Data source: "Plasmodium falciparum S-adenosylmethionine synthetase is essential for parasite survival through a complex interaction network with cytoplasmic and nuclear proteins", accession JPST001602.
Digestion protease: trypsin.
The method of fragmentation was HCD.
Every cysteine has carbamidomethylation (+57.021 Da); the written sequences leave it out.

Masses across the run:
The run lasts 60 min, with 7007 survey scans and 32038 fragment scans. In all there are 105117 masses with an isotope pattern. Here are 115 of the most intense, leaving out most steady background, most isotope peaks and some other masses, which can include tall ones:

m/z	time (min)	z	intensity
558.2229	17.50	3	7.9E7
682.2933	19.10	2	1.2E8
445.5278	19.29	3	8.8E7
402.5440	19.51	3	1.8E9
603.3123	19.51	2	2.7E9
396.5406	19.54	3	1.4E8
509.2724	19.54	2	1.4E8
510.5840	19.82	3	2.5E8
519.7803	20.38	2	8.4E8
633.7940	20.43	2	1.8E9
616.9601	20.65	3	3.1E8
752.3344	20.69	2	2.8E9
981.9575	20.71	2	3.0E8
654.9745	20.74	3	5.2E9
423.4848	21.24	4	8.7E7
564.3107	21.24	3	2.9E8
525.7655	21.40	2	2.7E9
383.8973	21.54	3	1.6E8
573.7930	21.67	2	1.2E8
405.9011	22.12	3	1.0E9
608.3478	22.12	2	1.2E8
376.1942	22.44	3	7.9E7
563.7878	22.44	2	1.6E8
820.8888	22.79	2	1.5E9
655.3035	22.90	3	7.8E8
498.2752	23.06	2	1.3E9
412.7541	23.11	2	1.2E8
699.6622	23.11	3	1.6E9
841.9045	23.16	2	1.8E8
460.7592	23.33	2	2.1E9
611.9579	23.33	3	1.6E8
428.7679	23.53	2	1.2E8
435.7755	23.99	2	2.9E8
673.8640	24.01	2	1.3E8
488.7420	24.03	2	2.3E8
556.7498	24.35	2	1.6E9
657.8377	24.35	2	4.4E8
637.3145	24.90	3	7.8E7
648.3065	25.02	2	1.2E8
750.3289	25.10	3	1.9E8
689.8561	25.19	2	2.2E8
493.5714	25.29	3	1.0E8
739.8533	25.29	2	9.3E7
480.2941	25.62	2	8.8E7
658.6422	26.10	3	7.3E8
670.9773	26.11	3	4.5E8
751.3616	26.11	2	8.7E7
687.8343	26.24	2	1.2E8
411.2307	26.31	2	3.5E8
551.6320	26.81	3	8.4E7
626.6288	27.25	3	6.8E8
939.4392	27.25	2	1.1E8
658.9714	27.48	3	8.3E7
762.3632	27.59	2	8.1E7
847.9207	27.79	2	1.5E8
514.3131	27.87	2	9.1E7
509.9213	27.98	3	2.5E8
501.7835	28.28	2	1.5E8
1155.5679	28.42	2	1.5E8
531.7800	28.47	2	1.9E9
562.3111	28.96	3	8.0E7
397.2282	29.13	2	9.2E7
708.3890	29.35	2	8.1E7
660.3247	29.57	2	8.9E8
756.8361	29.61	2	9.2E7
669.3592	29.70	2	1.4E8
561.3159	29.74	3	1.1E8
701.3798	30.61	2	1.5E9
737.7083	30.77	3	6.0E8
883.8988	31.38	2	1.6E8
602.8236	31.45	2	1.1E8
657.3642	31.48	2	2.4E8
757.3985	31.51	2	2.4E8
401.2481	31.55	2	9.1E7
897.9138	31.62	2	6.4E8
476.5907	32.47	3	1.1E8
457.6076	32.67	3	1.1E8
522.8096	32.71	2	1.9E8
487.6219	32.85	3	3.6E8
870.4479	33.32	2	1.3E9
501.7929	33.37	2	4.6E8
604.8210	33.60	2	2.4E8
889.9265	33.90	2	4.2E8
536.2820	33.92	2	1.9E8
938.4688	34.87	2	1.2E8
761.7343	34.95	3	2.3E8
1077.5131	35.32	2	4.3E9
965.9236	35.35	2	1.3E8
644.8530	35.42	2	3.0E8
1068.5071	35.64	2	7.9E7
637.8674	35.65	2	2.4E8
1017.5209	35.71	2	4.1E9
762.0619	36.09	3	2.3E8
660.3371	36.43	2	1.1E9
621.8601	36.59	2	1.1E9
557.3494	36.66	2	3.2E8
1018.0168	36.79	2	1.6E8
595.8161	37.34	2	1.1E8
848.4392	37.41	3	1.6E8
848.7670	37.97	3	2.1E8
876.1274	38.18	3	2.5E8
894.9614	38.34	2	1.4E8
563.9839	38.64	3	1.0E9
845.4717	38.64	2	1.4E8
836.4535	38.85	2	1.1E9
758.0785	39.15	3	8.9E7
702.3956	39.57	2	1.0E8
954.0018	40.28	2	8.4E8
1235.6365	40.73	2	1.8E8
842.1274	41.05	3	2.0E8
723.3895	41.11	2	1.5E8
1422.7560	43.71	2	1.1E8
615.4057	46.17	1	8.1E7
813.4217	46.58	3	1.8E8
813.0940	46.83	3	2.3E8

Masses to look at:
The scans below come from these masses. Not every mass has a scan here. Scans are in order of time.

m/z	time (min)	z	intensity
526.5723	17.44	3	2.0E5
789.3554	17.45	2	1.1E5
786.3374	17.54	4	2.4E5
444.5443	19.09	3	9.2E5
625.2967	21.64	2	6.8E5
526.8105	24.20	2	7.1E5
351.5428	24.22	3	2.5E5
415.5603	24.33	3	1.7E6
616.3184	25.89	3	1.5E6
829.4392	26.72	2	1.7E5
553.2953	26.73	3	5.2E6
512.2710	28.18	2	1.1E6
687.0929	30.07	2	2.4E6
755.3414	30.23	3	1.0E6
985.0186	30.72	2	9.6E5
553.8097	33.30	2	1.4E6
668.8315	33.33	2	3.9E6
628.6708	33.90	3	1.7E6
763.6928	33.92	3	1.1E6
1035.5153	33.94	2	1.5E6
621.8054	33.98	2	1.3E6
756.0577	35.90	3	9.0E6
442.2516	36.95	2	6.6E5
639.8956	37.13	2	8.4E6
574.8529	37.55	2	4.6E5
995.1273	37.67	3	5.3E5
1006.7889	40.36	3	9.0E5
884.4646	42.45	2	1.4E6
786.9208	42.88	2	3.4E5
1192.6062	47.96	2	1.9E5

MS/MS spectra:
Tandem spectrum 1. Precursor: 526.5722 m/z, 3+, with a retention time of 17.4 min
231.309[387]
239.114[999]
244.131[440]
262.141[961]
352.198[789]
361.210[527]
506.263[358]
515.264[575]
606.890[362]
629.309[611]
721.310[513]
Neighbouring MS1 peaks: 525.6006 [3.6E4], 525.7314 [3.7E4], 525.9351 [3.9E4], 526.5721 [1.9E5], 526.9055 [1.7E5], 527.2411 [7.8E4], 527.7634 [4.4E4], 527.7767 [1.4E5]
Assignments: {"262.141": "y(2) +DK", "361.210": "y(3) +V", "721.310": "y(6) +NDM", "239.114": "b(2) +HT", "352.198": "b(3) +L", "515.264": "b(4) +Y", "629.309": "b(5) +N", "244.131": "y(2)-H2O"}
Suggested sequence: HTLYNNNNDMVDK (99%)

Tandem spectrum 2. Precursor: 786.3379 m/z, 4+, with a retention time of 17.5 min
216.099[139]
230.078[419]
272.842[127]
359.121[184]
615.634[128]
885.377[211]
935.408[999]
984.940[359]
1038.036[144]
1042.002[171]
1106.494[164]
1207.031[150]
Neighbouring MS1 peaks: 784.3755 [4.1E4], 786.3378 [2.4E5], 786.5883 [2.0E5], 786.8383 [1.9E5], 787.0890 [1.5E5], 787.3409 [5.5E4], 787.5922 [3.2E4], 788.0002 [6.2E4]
Assignments: {"935.408": "y(17)++", "984.940": "y(18)++ +V", "230.078": "b(2) +ND", "359.121": "b(3) +E", "216.099": "int SQ"}
Suggested sequence: NDEENEDSQLVTNEGSDKDASTKDENMK (60%)

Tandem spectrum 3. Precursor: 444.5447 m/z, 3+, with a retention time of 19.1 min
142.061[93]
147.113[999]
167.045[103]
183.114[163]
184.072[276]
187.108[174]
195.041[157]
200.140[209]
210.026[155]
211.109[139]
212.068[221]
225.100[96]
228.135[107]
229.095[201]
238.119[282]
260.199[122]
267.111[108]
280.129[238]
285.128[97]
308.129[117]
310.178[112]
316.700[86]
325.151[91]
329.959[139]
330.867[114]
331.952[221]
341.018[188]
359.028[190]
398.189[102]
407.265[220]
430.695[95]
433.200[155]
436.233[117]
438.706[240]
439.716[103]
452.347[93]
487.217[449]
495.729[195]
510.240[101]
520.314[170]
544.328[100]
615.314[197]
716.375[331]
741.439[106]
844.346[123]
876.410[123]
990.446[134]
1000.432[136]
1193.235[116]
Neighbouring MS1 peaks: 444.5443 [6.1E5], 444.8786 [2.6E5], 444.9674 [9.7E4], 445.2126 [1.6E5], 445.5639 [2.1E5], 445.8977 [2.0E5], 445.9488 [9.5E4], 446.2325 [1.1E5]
Assignments: {"147.113": "y(1) +K", "260.199": "y(2) +I", "407.265": "y(3) +F", "544.328": "y(4) +H", "716.375": "y(6) +GD", "876.410": "y(7) +C", "438.706": "y(7)++", "990.446": "y(8) +N", "495.729": "y(8)++", "229.095": "b(2) +NN", "487.217": "y(8)-NH3++", "212.068": "b(2)-NH3", "325.151": "b(3)-NH3"}
Suggested sequence: NNINCGDHFIK (99%)

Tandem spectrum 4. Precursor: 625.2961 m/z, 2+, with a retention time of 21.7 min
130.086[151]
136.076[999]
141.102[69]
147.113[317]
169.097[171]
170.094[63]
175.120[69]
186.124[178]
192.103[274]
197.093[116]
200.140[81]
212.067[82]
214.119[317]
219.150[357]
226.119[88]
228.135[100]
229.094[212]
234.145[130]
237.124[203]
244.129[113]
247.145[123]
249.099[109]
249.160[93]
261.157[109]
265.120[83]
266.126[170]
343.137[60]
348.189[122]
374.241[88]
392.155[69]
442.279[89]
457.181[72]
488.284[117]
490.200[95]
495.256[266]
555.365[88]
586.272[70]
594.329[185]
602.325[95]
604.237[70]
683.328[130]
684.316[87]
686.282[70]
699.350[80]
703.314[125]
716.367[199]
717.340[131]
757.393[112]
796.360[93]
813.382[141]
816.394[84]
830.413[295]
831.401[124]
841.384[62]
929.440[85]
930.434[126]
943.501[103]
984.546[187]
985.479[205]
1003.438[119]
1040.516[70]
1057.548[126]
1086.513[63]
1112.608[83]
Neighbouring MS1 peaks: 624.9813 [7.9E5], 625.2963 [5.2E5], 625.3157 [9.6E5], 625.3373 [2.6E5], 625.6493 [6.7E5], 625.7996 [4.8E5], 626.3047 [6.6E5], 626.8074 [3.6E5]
Assignments: {"147.113": "y(1) +K", "234.145": "y(2) +S", "348.189": "y(3) +N", "495.256": "y(4) +F", "594.329": "y(5) +V", "757.393": "y(6) +Y", "985.479": "y(8) +NN", "1086.513": "y(9) +T", "265.120": "b(2) +YT", "130.086": "y(1)-NH3", "237.124": "a(2)", "392.155": "int NNY", "136.076": "immonium Y"}
Suggested sequence: YTNNYVFNSK (99%)
Likely interfering peptide: VNMDKDINLNNNNNIK/3 at m/z 624.98, with b(2) 214.119, y(3) 374.241, y(4) 488.284, y(5) 602.325, b(6) 703.314, y(6) 716.367, b(7) 816.394, y(7) 830.413, b(8) 930.434, y(8) 943.501, y(9) 1057.548

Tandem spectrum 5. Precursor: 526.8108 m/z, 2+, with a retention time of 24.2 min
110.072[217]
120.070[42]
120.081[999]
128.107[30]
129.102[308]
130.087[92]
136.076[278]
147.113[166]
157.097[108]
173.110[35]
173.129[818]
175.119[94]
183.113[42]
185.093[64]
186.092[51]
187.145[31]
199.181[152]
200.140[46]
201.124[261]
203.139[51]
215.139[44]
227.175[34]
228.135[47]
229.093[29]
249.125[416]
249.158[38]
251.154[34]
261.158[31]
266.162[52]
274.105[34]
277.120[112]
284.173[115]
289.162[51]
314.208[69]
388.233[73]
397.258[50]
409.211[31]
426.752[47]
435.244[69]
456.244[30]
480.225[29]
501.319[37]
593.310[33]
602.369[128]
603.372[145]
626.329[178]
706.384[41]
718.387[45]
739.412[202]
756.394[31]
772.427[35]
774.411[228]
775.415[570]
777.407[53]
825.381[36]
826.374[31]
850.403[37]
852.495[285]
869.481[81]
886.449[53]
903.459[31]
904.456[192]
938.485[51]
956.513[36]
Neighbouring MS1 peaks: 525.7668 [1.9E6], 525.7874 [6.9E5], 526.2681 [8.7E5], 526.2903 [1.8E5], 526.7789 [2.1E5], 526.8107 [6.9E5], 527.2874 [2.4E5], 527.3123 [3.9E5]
Assignments: {"147.113": "y(1) +K", "284.173": "y(2) +H", "397.258": "y(3) +L", "626.329": "y(5) +ND", "739.412": "y(6) +I", "852.495": "y(7) +L", "426.752": "y(7)++", "201.124": "b(2) +SI", "314.208": "b(3) +L", "129.102": "y(1)-H2O", "130.087": "y(1)-NH3", "266.162": "y(2)-H2O", "183.113": "b(2)-H2O", "173.129": "a(2)", "456.244": "int LIND", "480.225": "int NDLH", "110.072": "immonium H"}
Suggested sequence: SILINDLHK (99%)

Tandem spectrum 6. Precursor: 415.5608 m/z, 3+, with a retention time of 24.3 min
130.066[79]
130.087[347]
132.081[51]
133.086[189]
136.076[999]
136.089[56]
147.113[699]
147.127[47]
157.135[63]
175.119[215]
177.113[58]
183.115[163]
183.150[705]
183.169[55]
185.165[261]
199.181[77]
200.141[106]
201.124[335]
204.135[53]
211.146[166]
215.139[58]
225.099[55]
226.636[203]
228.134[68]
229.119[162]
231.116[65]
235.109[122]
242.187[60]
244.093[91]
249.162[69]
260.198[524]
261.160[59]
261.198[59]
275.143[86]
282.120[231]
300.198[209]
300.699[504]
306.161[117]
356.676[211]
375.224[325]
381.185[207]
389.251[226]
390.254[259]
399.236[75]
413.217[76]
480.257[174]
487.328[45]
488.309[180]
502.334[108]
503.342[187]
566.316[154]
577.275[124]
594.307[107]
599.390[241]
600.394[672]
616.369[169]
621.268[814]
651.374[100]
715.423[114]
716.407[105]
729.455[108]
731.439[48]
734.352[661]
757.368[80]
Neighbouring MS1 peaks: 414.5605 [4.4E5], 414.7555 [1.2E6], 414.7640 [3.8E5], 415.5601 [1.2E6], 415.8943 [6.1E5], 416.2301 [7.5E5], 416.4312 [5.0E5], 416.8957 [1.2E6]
Assignments: {"147.113": "y(1) +K", "260.198": "y(2) +I", "375.224": "y(3) +D", "488.309": "y(4) +I", "651.374": "y(5) +Y", "282.120": "b(3) +GSH", "381.185": "b(4) +V", "480.257": "b(5) +V", "594.307": "b(6) +N", "757.368": "b(7) +Y", "130.087": "y(1)-NH3", "242.187": "y(2)-H2O", "577.275": "b(6)-NH3", "136.076": "immonium Y"}
Suggested sequence: GSHVVNYIDIK (99%)

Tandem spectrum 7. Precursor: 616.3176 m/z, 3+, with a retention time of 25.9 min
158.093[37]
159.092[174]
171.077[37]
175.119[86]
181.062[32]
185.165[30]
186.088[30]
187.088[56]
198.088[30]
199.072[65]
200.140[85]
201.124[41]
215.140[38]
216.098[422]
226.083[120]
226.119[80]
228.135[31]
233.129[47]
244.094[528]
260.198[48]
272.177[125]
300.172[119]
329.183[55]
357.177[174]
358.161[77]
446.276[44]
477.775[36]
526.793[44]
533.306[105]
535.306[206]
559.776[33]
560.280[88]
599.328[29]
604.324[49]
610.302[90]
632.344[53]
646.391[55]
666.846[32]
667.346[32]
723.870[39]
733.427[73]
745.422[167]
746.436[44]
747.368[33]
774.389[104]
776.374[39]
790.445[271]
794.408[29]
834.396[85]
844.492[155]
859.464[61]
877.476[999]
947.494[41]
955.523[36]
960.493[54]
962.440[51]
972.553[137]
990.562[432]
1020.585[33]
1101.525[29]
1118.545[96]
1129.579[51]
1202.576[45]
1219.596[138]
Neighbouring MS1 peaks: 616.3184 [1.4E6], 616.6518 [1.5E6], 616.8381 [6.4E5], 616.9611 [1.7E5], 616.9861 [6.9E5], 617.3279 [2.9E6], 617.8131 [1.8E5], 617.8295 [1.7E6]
Assignments: {"632.344": "y(5)", "747.368": "y(6) +D", "834.396": "y(7) +S", "947.494": "y(8) +L", "1118.545": "y(10) +GN", "559.776": "y(10)++", "1219.596": "y(11) +T", "610.302": "y(11)++", "666.846": "y(12)++ +I", "723.870": "y(13)++ +N", "774.389": "y(14)++ +T", "300.172": "b(2) +IW", "1101.525": "y(10)-NH3", "1202.576": "y(11)-NH3", "272.177": "a(2)", "159.092": "immonium W", "667.346": "y(12)++ isotope"}
Suggested sequence: IWTNITGNLSDKENNK (99%)

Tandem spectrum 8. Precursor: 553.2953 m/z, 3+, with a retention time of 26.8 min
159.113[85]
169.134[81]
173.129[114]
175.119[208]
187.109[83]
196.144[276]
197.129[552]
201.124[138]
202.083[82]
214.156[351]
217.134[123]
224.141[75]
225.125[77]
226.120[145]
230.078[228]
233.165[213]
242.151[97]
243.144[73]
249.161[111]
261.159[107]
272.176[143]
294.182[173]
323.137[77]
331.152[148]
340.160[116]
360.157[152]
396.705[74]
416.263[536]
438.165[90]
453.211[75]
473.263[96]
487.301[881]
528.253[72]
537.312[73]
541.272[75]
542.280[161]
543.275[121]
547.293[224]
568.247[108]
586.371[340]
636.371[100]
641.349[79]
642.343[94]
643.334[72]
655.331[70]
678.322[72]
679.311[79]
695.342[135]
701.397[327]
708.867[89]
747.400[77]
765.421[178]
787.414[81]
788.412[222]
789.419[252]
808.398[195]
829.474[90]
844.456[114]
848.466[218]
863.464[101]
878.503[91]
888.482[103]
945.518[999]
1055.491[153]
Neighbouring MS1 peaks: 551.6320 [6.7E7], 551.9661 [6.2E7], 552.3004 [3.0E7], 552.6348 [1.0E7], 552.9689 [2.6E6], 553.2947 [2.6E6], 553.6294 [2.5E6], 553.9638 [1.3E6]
Assignments: {"175.119": "y(1) +R", "416.263": "y(4) +GAI", "487.301": "y(5) +A", "586.371": "y(6) +V", "701.397": "y(7) +D", "848.466": "y(8) +F", "945.518": "y(9) +P", "473.263": "y(9)++", "537.312": "y(10)++ +K", "708.867": "y(13)++ +DNN", "242.151": "b(2) +QI", "642.343": "y(12)-H2O++", "224.141": "b(2)-H2O", "225.125": "b(2)-NH3", "453.211": "b(4)-H2O", "396.705": "b(7)-H2O++", "1055.491": "b(9)-NH3", "214.156": "a(2)", "547.293": "precursor-H2O+++", "202.083": "int DN-CO", "230.078": "int DN", "243.144": "int NK", "360.157": "int PFD"}
Suggested sequence: QIDNNKPFDVAGAIR (99%)

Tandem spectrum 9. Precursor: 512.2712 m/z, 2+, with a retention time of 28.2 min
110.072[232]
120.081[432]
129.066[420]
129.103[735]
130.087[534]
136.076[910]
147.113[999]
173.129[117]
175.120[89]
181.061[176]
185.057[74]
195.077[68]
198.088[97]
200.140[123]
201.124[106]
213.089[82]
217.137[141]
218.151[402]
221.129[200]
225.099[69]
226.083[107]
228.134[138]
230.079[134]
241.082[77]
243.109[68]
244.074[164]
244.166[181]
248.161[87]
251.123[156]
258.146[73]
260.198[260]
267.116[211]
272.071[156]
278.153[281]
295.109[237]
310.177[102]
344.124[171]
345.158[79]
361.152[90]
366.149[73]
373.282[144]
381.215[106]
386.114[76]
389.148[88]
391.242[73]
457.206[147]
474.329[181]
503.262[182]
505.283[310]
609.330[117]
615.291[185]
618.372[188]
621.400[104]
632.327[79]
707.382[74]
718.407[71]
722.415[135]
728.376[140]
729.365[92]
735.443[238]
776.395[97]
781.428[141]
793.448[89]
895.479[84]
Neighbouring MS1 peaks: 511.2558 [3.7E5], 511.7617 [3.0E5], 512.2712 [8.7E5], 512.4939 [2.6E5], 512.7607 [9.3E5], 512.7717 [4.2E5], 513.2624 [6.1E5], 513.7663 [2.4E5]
Assignments: {"147.113": "y(1) +K", "278.153": "y(2) +M", "391.242": "y(3) +L", "505.283": "y(4) +N", "618.372": "y(5) +L", "781.428": "y(6) +Y", "895.479": "y(7) +N", "243.109": "b(2) +QN", "129.103": "y(1)-H2O", "130.087": "y(1)-NH3", "225.099": "b(2)-H2O", "226.083": "b(2)-NH3", "389.148": "b(3)-NH3", "615.291": "b(5)-H2O", "728.376": "b(6)-H2O", "729.365": "b(6)-NH3", "503.262": "precursor-H2O++", "136.076": "immonium Y"}
Suggested sequence: QNYLNLMK (99%)

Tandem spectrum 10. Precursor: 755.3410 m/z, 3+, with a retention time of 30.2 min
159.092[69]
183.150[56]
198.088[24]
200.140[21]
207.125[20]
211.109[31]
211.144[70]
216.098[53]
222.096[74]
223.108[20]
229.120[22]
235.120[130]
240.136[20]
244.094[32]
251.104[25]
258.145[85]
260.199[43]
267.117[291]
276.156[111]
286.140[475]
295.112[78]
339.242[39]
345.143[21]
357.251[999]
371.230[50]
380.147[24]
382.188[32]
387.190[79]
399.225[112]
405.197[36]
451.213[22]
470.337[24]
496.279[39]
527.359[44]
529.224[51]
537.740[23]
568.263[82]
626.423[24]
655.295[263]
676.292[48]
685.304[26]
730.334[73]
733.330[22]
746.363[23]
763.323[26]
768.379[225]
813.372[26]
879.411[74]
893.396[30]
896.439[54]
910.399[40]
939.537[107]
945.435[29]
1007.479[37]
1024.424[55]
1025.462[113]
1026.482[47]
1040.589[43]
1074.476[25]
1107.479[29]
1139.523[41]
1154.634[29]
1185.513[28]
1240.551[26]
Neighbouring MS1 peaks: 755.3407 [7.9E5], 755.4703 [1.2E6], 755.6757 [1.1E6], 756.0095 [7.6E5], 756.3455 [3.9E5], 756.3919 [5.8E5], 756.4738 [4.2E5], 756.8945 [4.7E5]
Assignments: {"276.156": "y(2) +EK", "405.197": "y(3) +E", "568.263": "y(4) +Y", "655.295": "y(5) +S", "768.379": "y(6) +L", "896.439": "y(7) +Q", "1139.523": "y(9) +NE", "295.112": "b(2) +MY", "529.224": "b(4) +PH", "676.292": "b(5) +F", "763.323": "b(6) +S", "910.399": "b(7) +F", "258.145": "y(2)-H2O", "387.190": "y(3)-H2O", "879.411": "y(7)-NH3", "1007.479": "y(8)-H2O", "1107.479": "b(9)-H2O", "267.117": "a(2)", "345.143": "int TNE", "380.147": "int SYE", "382.188": "int PHF", "730.334": "int PHFSFN"}
Suggested sequence: MYPHFSFNTNEQLSYEEK (99%)

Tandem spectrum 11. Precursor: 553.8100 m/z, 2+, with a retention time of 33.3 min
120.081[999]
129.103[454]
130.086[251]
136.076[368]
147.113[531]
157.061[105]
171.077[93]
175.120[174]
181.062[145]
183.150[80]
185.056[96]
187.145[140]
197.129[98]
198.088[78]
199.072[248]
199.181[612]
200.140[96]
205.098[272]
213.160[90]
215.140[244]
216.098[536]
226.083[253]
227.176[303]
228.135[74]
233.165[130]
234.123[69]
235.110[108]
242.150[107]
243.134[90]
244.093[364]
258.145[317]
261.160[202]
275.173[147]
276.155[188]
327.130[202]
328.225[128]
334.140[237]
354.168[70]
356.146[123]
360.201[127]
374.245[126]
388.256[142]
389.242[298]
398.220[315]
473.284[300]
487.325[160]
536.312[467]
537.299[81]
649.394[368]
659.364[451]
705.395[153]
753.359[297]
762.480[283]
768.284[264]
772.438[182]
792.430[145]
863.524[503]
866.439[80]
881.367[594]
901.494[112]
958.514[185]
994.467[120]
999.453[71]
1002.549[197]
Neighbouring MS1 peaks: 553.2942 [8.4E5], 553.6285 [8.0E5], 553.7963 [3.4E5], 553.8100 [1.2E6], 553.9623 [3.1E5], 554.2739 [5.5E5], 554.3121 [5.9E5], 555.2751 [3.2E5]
Assignments: {"147.113": "y(1) +K", "276.155": "y(2) +E", "389.242": "y(3) +L", "536.312": "y(4) +F", "649.394": "y(5) +L", "762.480": "y(6) +L", "863.524": "y(7) +T", "244.093": "b(2) +NE", "129.103": "y(1)-H2O", "130.086": "y(1)-NH3", "258.145": "y(2)-H2O", "226.083": "b(2)-H2O", "327.130": "b(3)-H2O", "216.098": "a(2)", "328.225": "int TLL", "374.245": "int LLF", "120.081": "immonium F"}
Suggested sequence: NETLLFLEK (99%)
Likely interfering peptide: LFHPEEISSMVLQK/3 at m/z 553.29, with b(2) 261.160, y(2) 275.173, y(3) 388.256, b(3) 398.220, y(4) 487.325, y(6) 705.395, b(6) 753.359, y(7) 792.430, b(7) 866.439

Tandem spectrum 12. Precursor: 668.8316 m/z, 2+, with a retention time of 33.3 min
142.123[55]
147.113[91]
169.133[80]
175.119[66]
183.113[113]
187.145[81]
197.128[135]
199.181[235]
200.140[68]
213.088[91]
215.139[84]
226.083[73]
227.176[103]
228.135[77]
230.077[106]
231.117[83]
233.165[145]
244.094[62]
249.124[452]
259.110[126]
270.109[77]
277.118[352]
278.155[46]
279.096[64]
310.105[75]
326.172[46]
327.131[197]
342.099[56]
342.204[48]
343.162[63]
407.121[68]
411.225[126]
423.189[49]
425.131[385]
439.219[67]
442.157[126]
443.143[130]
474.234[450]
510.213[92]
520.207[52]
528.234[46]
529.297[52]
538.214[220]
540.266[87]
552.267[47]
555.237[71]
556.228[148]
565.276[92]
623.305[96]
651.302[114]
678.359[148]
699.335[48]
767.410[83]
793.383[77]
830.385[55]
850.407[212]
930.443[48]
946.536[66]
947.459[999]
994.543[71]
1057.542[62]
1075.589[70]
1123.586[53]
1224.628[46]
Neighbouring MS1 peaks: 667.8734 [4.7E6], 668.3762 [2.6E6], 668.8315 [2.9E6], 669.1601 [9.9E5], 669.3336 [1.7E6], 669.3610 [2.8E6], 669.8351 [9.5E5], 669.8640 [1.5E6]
Assignments: {"175.119": "y(1) +R", "565.276": "y(4) +NFE", "678.359": "y(5) +I", "793.383": "y(6) +D", "850.407": "y(7) +G", "947.459": "y(8) +P", "474.234": "y(8)++", "277.118": "b(2) +EF", "259.110": "b(2)-H2O", "249.124": "a(2)", "270.109": "int PGD", "343.162": "int DIN"}
Suggested sequence: EFLPGDINFER (99%)

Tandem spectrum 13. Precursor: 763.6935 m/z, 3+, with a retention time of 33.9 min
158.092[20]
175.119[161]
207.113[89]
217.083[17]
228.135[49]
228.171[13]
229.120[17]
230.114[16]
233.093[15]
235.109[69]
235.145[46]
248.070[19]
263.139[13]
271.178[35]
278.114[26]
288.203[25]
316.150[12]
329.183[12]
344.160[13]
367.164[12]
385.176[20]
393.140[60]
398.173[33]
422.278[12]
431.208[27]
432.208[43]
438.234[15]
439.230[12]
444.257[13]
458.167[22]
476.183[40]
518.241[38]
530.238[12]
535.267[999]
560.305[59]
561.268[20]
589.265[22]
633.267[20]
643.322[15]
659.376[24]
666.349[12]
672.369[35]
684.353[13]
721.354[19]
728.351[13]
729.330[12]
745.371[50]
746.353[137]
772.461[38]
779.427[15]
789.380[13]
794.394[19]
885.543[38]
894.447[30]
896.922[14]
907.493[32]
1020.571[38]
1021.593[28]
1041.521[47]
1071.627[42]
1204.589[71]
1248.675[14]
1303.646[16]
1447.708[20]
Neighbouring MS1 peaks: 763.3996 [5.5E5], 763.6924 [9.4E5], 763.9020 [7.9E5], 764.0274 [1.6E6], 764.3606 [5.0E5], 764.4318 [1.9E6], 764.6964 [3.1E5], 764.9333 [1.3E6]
Assignments: {"422.278": "y(3) +FKK", "666.349": "y(5) +DE", "779.427": "y(6) +I", "894.447": "y(7) +D", "1041.521": "y(8) +F", "1204.589": "y(9) +Y", "1303.646": "y(10) +V", "1447.708": "y(12) +GS", "896.922": "y(15)++ +SEE", "235.109": "b(2) +YA", "398.173": "b(3) +Y", "643.322": "y(10)-H2O++", "207.113": "a(2)"}
Suggested sequence: YAYVSEEGSVYFDIDEFKK (90%)

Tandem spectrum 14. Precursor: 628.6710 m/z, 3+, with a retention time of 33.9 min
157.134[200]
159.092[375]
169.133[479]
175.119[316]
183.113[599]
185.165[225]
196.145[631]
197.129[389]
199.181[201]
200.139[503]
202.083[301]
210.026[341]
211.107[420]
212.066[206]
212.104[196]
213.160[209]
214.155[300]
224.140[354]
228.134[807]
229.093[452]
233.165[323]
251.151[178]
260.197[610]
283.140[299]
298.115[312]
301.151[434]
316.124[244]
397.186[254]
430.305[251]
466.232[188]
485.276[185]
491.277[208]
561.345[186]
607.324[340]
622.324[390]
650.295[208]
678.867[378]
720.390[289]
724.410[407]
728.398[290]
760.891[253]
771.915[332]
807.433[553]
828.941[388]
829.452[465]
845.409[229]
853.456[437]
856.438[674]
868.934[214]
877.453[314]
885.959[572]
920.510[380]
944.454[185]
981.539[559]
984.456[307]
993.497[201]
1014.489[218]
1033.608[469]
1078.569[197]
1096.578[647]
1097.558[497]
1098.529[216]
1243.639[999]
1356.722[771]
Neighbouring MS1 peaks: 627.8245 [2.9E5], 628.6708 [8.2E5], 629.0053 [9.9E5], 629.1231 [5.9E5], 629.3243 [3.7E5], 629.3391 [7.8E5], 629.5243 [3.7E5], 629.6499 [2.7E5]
Assignments: {"260.197": "y(2) +IK", "430.305": "y(4) +GL", "561.345": "y(5) +M", "724.410": "y(6) +Y", "853.456": "y(7) +E", "981.539": "y(8) +K", "491.277": "y(8)++", "1096.578": "y(9) +D", "1243.639": "y(10) +F", "622.324": "y(10)++", "1356.722": "y(11) +I", "678.867": "y(11)++", "728.398": "y(12)++ +V", "771.915": "y(13)++ +S", "828.941": "y(14)++ +N", "885.959": "y(15)++ +N", "228.134": "b(2) +IN", "1078.569": "y(9)-H2O", "877.453": "y(15)-NH3++", "211.107": "b(2)-NH3", "200.139": "a(2)", "185.165": "int VI-CO", "202.083": "int NS", "213.160": "int VI", "229.093": "int NN", "283.140": "int NSV-H2O", "298.115": "int NNS-H2O", "301.151": "int NSV", "316.124": "int NNS"}
Suggested sequence: INNSVIFDKEYMGLIK (99%)

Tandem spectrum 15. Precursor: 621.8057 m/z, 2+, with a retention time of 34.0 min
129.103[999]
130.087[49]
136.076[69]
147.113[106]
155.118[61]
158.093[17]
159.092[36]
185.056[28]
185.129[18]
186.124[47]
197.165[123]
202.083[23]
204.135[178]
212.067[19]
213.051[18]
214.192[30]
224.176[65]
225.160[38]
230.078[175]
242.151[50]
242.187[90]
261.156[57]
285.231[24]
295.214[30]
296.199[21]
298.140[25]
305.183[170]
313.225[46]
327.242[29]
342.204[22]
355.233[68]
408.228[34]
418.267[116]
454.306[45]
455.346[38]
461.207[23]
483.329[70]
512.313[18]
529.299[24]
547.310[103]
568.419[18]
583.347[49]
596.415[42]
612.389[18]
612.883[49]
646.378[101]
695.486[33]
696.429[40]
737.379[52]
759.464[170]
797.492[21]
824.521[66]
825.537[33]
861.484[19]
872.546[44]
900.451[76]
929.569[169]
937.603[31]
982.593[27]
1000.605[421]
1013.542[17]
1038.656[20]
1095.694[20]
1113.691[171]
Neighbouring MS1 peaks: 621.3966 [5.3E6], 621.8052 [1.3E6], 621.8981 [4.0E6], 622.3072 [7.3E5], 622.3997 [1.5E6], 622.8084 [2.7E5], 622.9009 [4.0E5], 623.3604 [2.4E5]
Assignments: {"147.113": "y(1) +K", "261.156": "y(2) +N", "408.228": "y(3) +F", "737.379": "y(6) +DTL", "900.451": "y(7) +Y", "1013.542": "y(8) +L", "230.078": "b(2) +DN", "129.103": "y(1)-H2O", "130.087": "y(1)-NH3", "212.067": "b(2)-H2O", "213.051": "b(2)-NH3", "202.083": "a(2)", "136.076": "immonium Y"}
Suggested sequence: DNLYDTLFNK (90%)
Likely interfering peptide: KLAGILVELTGK/2 at m/z 621.40, with y(2) 204.135, b(2) 242.187, y(3) 305.183, b(3) 313.225, y(4) 418.267, b(5) 483.329, y(5) 547.310, b(6) 596.415, y(6) 646.378, b(7) 695.486, y(7) 759.464, b(8) 824.521, y(8) 872.546, y(9) 929.569, y(10) 1000.605, b(10) 1038.656, y(11) 1113.691

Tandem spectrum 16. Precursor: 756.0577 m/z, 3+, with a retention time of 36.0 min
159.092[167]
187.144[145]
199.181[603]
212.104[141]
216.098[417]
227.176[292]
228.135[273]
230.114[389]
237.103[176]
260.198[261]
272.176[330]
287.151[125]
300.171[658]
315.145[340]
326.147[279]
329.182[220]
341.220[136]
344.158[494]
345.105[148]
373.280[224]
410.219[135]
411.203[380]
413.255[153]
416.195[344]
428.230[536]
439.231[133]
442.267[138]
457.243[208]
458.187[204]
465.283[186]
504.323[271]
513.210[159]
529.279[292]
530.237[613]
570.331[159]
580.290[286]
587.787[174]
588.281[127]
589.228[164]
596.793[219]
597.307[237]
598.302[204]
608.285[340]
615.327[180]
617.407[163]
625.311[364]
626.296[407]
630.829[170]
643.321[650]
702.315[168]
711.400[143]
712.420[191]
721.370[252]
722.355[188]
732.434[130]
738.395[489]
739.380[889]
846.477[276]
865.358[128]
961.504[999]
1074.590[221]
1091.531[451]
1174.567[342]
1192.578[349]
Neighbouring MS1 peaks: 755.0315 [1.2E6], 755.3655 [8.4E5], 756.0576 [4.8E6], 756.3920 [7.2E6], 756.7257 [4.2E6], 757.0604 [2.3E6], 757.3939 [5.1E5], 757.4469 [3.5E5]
Assignments: -
Suggested sequence: unidentified

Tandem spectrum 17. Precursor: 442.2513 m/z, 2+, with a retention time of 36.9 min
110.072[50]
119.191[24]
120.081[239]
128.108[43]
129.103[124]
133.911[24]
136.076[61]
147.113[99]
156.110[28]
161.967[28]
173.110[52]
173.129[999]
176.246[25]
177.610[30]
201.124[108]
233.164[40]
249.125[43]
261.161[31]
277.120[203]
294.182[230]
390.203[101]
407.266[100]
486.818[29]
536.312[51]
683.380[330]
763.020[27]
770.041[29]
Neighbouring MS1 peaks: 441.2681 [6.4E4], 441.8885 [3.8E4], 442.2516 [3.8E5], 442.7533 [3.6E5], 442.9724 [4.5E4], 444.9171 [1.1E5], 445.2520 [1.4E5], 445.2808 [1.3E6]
Assignments: {"147.113": "y(1) +K", "294.182": "y(2) +F", "407.266": "y(3) +L", "536.312": "y(4) +E", "683.380": "y(5) +F", "201.124": "b(2) +SL", "129.103": "y(1)-H2O", "173.129": "a(2)", "233.164": "int LF-CO", "249.125": "int FE-CO", "261.161": "int LF", "277.120": "int FE", "390.203": "int LFE", "120.081": "immonium F"}
Suggested sequence: SLFELFK (90%) / SIFEIFK (5%)

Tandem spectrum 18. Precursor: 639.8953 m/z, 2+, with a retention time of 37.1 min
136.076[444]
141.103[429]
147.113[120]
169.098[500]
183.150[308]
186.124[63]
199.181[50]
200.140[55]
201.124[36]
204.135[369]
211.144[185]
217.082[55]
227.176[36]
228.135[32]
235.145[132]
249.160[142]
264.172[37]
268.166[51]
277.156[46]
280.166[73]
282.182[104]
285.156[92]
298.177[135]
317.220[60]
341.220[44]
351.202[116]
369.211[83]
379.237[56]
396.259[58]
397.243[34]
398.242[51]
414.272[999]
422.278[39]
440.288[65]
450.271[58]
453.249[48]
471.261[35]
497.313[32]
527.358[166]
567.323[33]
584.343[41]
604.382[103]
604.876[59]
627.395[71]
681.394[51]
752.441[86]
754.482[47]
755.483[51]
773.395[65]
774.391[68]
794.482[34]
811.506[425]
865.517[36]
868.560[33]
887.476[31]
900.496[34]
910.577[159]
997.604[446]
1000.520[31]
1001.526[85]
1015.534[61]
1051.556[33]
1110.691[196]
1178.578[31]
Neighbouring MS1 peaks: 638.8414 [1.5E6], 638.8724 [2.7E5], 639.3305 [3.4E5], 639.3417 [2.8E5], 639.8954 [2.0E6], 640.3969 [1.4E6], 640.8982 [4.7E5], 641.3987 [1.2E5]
Assignments: {"147.113": "y(1) +K", "204.135": "y(2) +G", "317.220": "y(3) +I", "414.272": "y(4) +P", "527.358": "y(5) +L", "754.482": "y(7) +NI", "811.506": "y(8) +G", "910.577": "y(9) +V", "997.604": "y(10) +S", "1110.691": "y(11) +L", "604.382": "y(12)++ +P", "169.098": "b(2) +AP", "282.182": "b(3) +L", "369.211": "b(4) +S", "865.517": "b(9)", "186.124": "y(2)-H2O", "396.259": "y(4)-H2O", "397.243": "y(4)-NH3", "794.482": "y(8)-NH3", "264.172": "b(3)-H2O", "351.202": "b(4)-H2O", "450.271": "b(5)-H2O", "141.103": "a(2)", "341.220": "a(4)", "183.150": "int PL-CO", "199.181": "int IL-CO", "200.140": "int NI-CO", "201.124": "int LS", "211.144": "int PL", "227.176": "int IL", "228.135": "int NI", "268.166": "int PIG", "280.166": "int PLS-H2O", "285.156": "int GNI", "298.177": "int PLS", "398.242": "int GNIL"}
Suggested sequence: APLSVGNILPIGK (99%)

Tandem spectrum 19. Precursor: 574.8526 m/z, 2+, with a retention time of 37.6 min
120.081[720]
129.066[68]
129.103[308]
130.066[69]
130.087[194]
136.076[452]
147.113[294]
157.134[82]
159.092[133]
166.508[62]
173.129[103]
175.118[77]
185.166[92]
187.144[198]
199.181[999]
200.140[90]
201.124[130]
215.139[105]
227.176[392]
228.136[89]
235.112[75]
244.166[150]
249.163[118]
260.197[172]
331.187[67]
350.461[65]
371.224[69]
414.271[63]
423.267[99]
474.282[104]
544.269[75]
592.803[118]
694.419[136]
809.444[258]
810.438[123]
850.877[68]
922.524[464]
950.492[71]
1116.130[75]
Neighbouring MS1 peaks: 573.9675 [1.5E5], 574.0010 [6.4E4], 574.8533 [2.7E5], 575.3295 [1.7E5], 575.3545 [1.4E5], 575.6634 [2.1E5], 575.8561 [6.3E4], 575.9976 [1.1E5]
Assignments: {"147.113": "y(1) +K", "260.197": "y(2) +I", "423.267": "y(3) +Y", "694.419": "y(6) +GLT", "809.444": "y(7) +D", "922.524": "y(8) +L", "227.176": "b(2) +LL", "129.103": "y(1)-H2O", "130.087": "y(1)-NH3", "199.181": "a(2)", "187.144": "int LT-CO", "215.139": "int LT", "136.076": "immonium Y"}
Suggested sequence: LLLDGLTYIK (99%)

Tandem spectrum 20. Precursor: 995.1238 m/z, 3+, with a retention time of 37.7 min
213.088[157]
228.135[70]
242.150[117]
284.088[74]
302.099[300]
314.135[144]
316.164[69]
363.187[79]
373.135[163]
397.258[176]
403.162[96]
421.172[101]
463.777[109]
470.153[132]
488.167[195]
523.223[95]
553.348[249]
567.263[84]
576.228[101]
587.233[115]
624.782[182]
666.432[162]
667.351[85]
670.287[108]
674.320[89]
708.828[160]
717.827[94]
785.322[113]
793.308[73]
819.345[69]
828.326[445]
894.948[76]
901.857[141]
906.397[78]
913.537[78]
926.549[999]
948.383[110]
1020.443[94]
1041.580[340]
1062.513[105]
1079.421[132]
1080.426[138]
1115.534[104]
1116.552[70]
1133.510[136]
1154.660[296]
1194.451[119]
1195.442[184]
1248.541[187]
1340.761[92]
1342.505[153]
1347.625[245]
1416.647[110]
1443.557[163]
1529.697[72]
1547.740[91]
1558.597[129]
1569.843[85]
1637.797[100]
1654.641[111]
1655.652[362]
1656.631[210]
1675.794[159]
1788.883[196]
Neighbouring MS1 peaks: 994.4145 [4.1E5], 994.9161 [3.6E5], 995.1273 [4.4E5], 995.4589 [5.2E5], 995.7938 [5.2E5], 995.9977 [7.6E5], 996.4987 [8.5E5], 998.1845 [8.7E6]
Assignments: {"397.258": "y(3) +HLK", "553.348": "y(5) +GV", "666.432": "y(6) +I", "926.549": "y(8) +PY", "463.777": "y(8)++", "1041.580": "y(9) +D", "1154.660": "y(10) +I", "1340.761": "y(12) +SV", "1569.843": "y(14) +ND", "302.099": "b(3) +DGE", "373.135": "b(4) +A", "488.167": "b(5) +D", "587.233": "b(6) +V", "284.088": "b(3)-H2O", "470.153": "b(5)-H2O"}
Suggested sequence: DGEADVFSYADDENDSVIDPYIGVHLK (90%)
Likely interfering peptide: VSFPDTFDMYDFCSEK/2 at m/z 994.41, with y(3) 363.187, y(4) 523.223, y(5) 670.287, y(7) 948.383, y(8) 1079.421, y(9) 1194.451, y(13) 1654.641

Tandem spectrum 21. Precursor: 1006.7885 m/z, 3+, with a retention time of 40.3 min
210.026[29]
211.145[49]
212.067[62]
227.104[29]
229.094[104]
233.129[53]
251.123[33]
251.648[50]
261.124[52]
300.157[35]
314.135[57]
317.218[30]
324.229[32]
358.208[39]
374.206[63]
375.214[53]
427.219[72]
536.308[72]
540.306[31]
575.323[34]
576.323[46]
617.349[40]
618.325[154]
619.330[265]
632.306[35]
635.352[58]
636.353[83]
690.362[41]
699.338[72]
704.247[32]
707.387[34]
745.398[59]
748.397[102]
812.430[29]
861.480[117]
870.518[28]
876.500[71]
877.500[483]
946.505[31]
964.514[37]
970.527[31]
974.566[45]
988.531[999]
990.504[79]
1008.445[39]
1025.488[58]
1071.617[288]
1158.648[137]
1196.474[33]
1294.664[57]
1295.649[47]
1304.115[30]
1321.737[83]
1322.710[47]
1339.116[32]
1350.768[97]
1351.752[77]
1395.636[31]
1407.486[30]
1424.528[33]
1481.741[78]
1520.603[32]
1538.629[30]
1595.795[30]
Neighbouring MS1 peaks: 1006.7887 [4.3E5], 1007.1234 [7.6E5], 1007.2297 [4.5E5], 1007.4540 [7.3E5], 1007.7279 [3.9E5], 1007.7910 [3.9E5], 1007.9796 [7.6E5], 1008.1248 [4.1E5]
Assignments: {"617.349": "y(5)", "748.397": "y(6) +M", "861.480": "y(7) +L", "974.566": "y(8) +L", "1071.617": "y(9) +P", "536.308": "y(9)++", "1158.648": "y(10) +S", "1481.741": "y(12) +CY", "1395.636": "y(23)++", "229.094": "b(2) +NN", "1424.528": "b(12)", "212.067": "b(2)-NH3", "1407.486": "b(12)-NH3", "704.247": "b(12)-NH3++", "1520.603": "b(13)-NH3", "324.229": "int PLL", "699.338": "int PLLMED"}
Suggested sequence: NNNNEDEDHLNDLCYSPLLMEDIIK (90%)

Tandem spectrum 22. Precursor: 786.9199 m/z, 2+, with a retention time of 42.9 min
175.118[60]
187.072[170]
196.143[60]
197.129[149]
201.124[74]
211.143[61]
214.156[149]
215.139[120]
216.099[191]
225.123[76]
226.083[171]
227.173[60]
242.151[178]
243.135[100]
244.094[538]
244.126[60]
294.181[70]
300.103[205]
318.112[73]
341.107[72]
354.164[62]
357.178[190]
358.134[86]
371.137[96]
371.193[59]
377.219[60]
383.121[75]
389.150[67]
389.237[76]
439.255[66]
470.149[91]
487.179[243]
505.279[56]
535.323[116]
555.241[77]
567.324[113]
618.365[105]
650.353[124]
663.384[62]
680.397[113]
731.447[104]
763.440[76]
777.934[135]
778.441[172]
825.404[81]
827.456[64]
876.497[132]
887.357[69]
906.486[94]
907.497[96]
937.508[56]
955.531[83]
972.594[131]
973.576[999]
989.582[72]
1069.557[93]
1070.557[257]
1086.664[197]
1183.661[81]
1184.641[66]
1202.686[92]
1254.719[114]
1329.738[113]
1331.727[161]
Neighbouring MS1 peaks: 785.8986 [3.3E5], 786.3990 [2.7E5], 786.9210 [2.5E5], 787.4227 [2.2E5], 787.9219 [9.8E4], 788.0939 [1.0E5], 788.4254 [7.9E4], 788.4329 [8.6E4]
Assignments: {"294.181": "y(2) +FK", "535.323": "y(4) +QI", "650.353": "y(5) +D", "763.440": "y(6) +I", "973.576": "y(8) +PL", "1086.664": "y(9) +L", "1329.738": "y(11) +NE", "244.094": "b(2) +NE", "358.134": "b(3) +N", "487.179": "b(4) +E", "226.083": "b(2)-H2O", "341.107": "b(3)-NH3", "470.149": "b(4)-NH3", "216.099": "a(2)", "357.178": "int NEL", "439.255": "int PLID", "680.397": "int PLIDQI"}
Suggested sequence: NENELPLIDQIFK (99%)
Likely interfering peptide: EGMALYELFQLEK/2 at m/z 785.90, with b(2) 187.072, b(3) 318.112, b(4) 389.150, y(3) 389.237, y(8) 1069.557

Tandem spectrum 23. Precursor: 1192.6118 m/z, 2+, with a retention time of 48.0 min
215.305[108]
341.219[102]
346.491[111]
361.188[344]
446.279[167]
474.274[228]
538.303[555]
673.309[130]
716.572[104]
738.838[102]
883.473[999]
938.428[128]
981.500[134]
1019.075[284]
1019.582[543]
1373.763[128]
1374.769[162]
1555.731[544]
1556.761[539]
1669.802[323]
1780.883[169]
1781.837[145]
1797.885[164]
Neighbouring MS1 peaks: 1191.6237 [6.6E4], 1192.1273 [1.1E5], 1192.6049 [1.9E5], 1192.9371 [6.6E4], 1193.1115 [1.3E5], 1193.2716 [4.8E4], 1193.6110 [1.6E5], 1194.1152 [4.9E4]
Assignments: {"538.303": "y(4)", "883.473": "y(7) +PTF", "1669.802": "y(14)", "361.188": "b(4)", "474.274": "b(5) +I", "446.279": "a(5)"}
Suggested sequence: GVFGIIQNPFENGQPTFPFFK (90%)

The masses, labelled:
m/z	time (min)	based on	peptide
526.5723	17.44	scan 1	HTLYNNNNDMVDK
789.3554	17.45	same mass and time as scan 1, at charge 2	HTLYNNNNDMVDK
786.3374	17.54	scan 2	NDEENEDSQLVTNEGSDKDASTKDENMK (uncertain)
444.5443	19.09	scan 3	NNINCGDHFIK
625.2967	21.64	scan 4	YTNNYVFNSK
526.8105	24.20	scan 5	SILINDLHK
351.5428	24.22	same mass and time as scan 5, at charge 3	SILINDLHK
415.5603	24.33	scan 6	GSHVVNYIDIK
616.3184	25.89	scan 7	IWTNITGNLSDKENNK
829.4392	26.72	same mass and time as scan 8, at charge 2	QIDNNKPFDVAGAIR
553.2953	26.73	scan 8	QIDNNKPFDVAGAIR
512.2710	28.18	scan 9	QNYLNLMK
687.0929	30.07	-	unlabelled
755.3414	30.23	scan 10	MYPHFSFNTNEQLSYEEK
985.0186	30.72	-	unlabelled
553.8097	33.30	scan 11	NETLLFLEK
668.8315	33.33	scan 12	EFLPGDINFER
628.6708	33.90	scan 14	INNSVIFDKEYMGLIK
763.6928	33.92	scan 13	YAYVSEEGSVYFDIDEFKK
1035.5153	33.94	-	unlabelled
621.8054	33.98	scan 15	DNLYDTLFNK
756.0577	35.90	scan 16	unlabelled
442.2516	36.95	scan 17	SLFELFK
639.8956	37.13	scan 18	APLSVGNILPIGK
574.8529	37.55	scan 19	LLLDGLTYIK
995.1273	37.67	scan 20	DGEADVFSYADDENDSVIDPYIGVHLK
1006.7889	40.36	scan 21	NNNNEDEDHLNDLCYSPLLMEDIIK
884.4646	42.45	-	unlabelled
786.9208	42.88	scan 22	NENELPLIDQIFK
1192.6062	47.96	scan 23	GVFGIIQNPFENGQPTFPFFK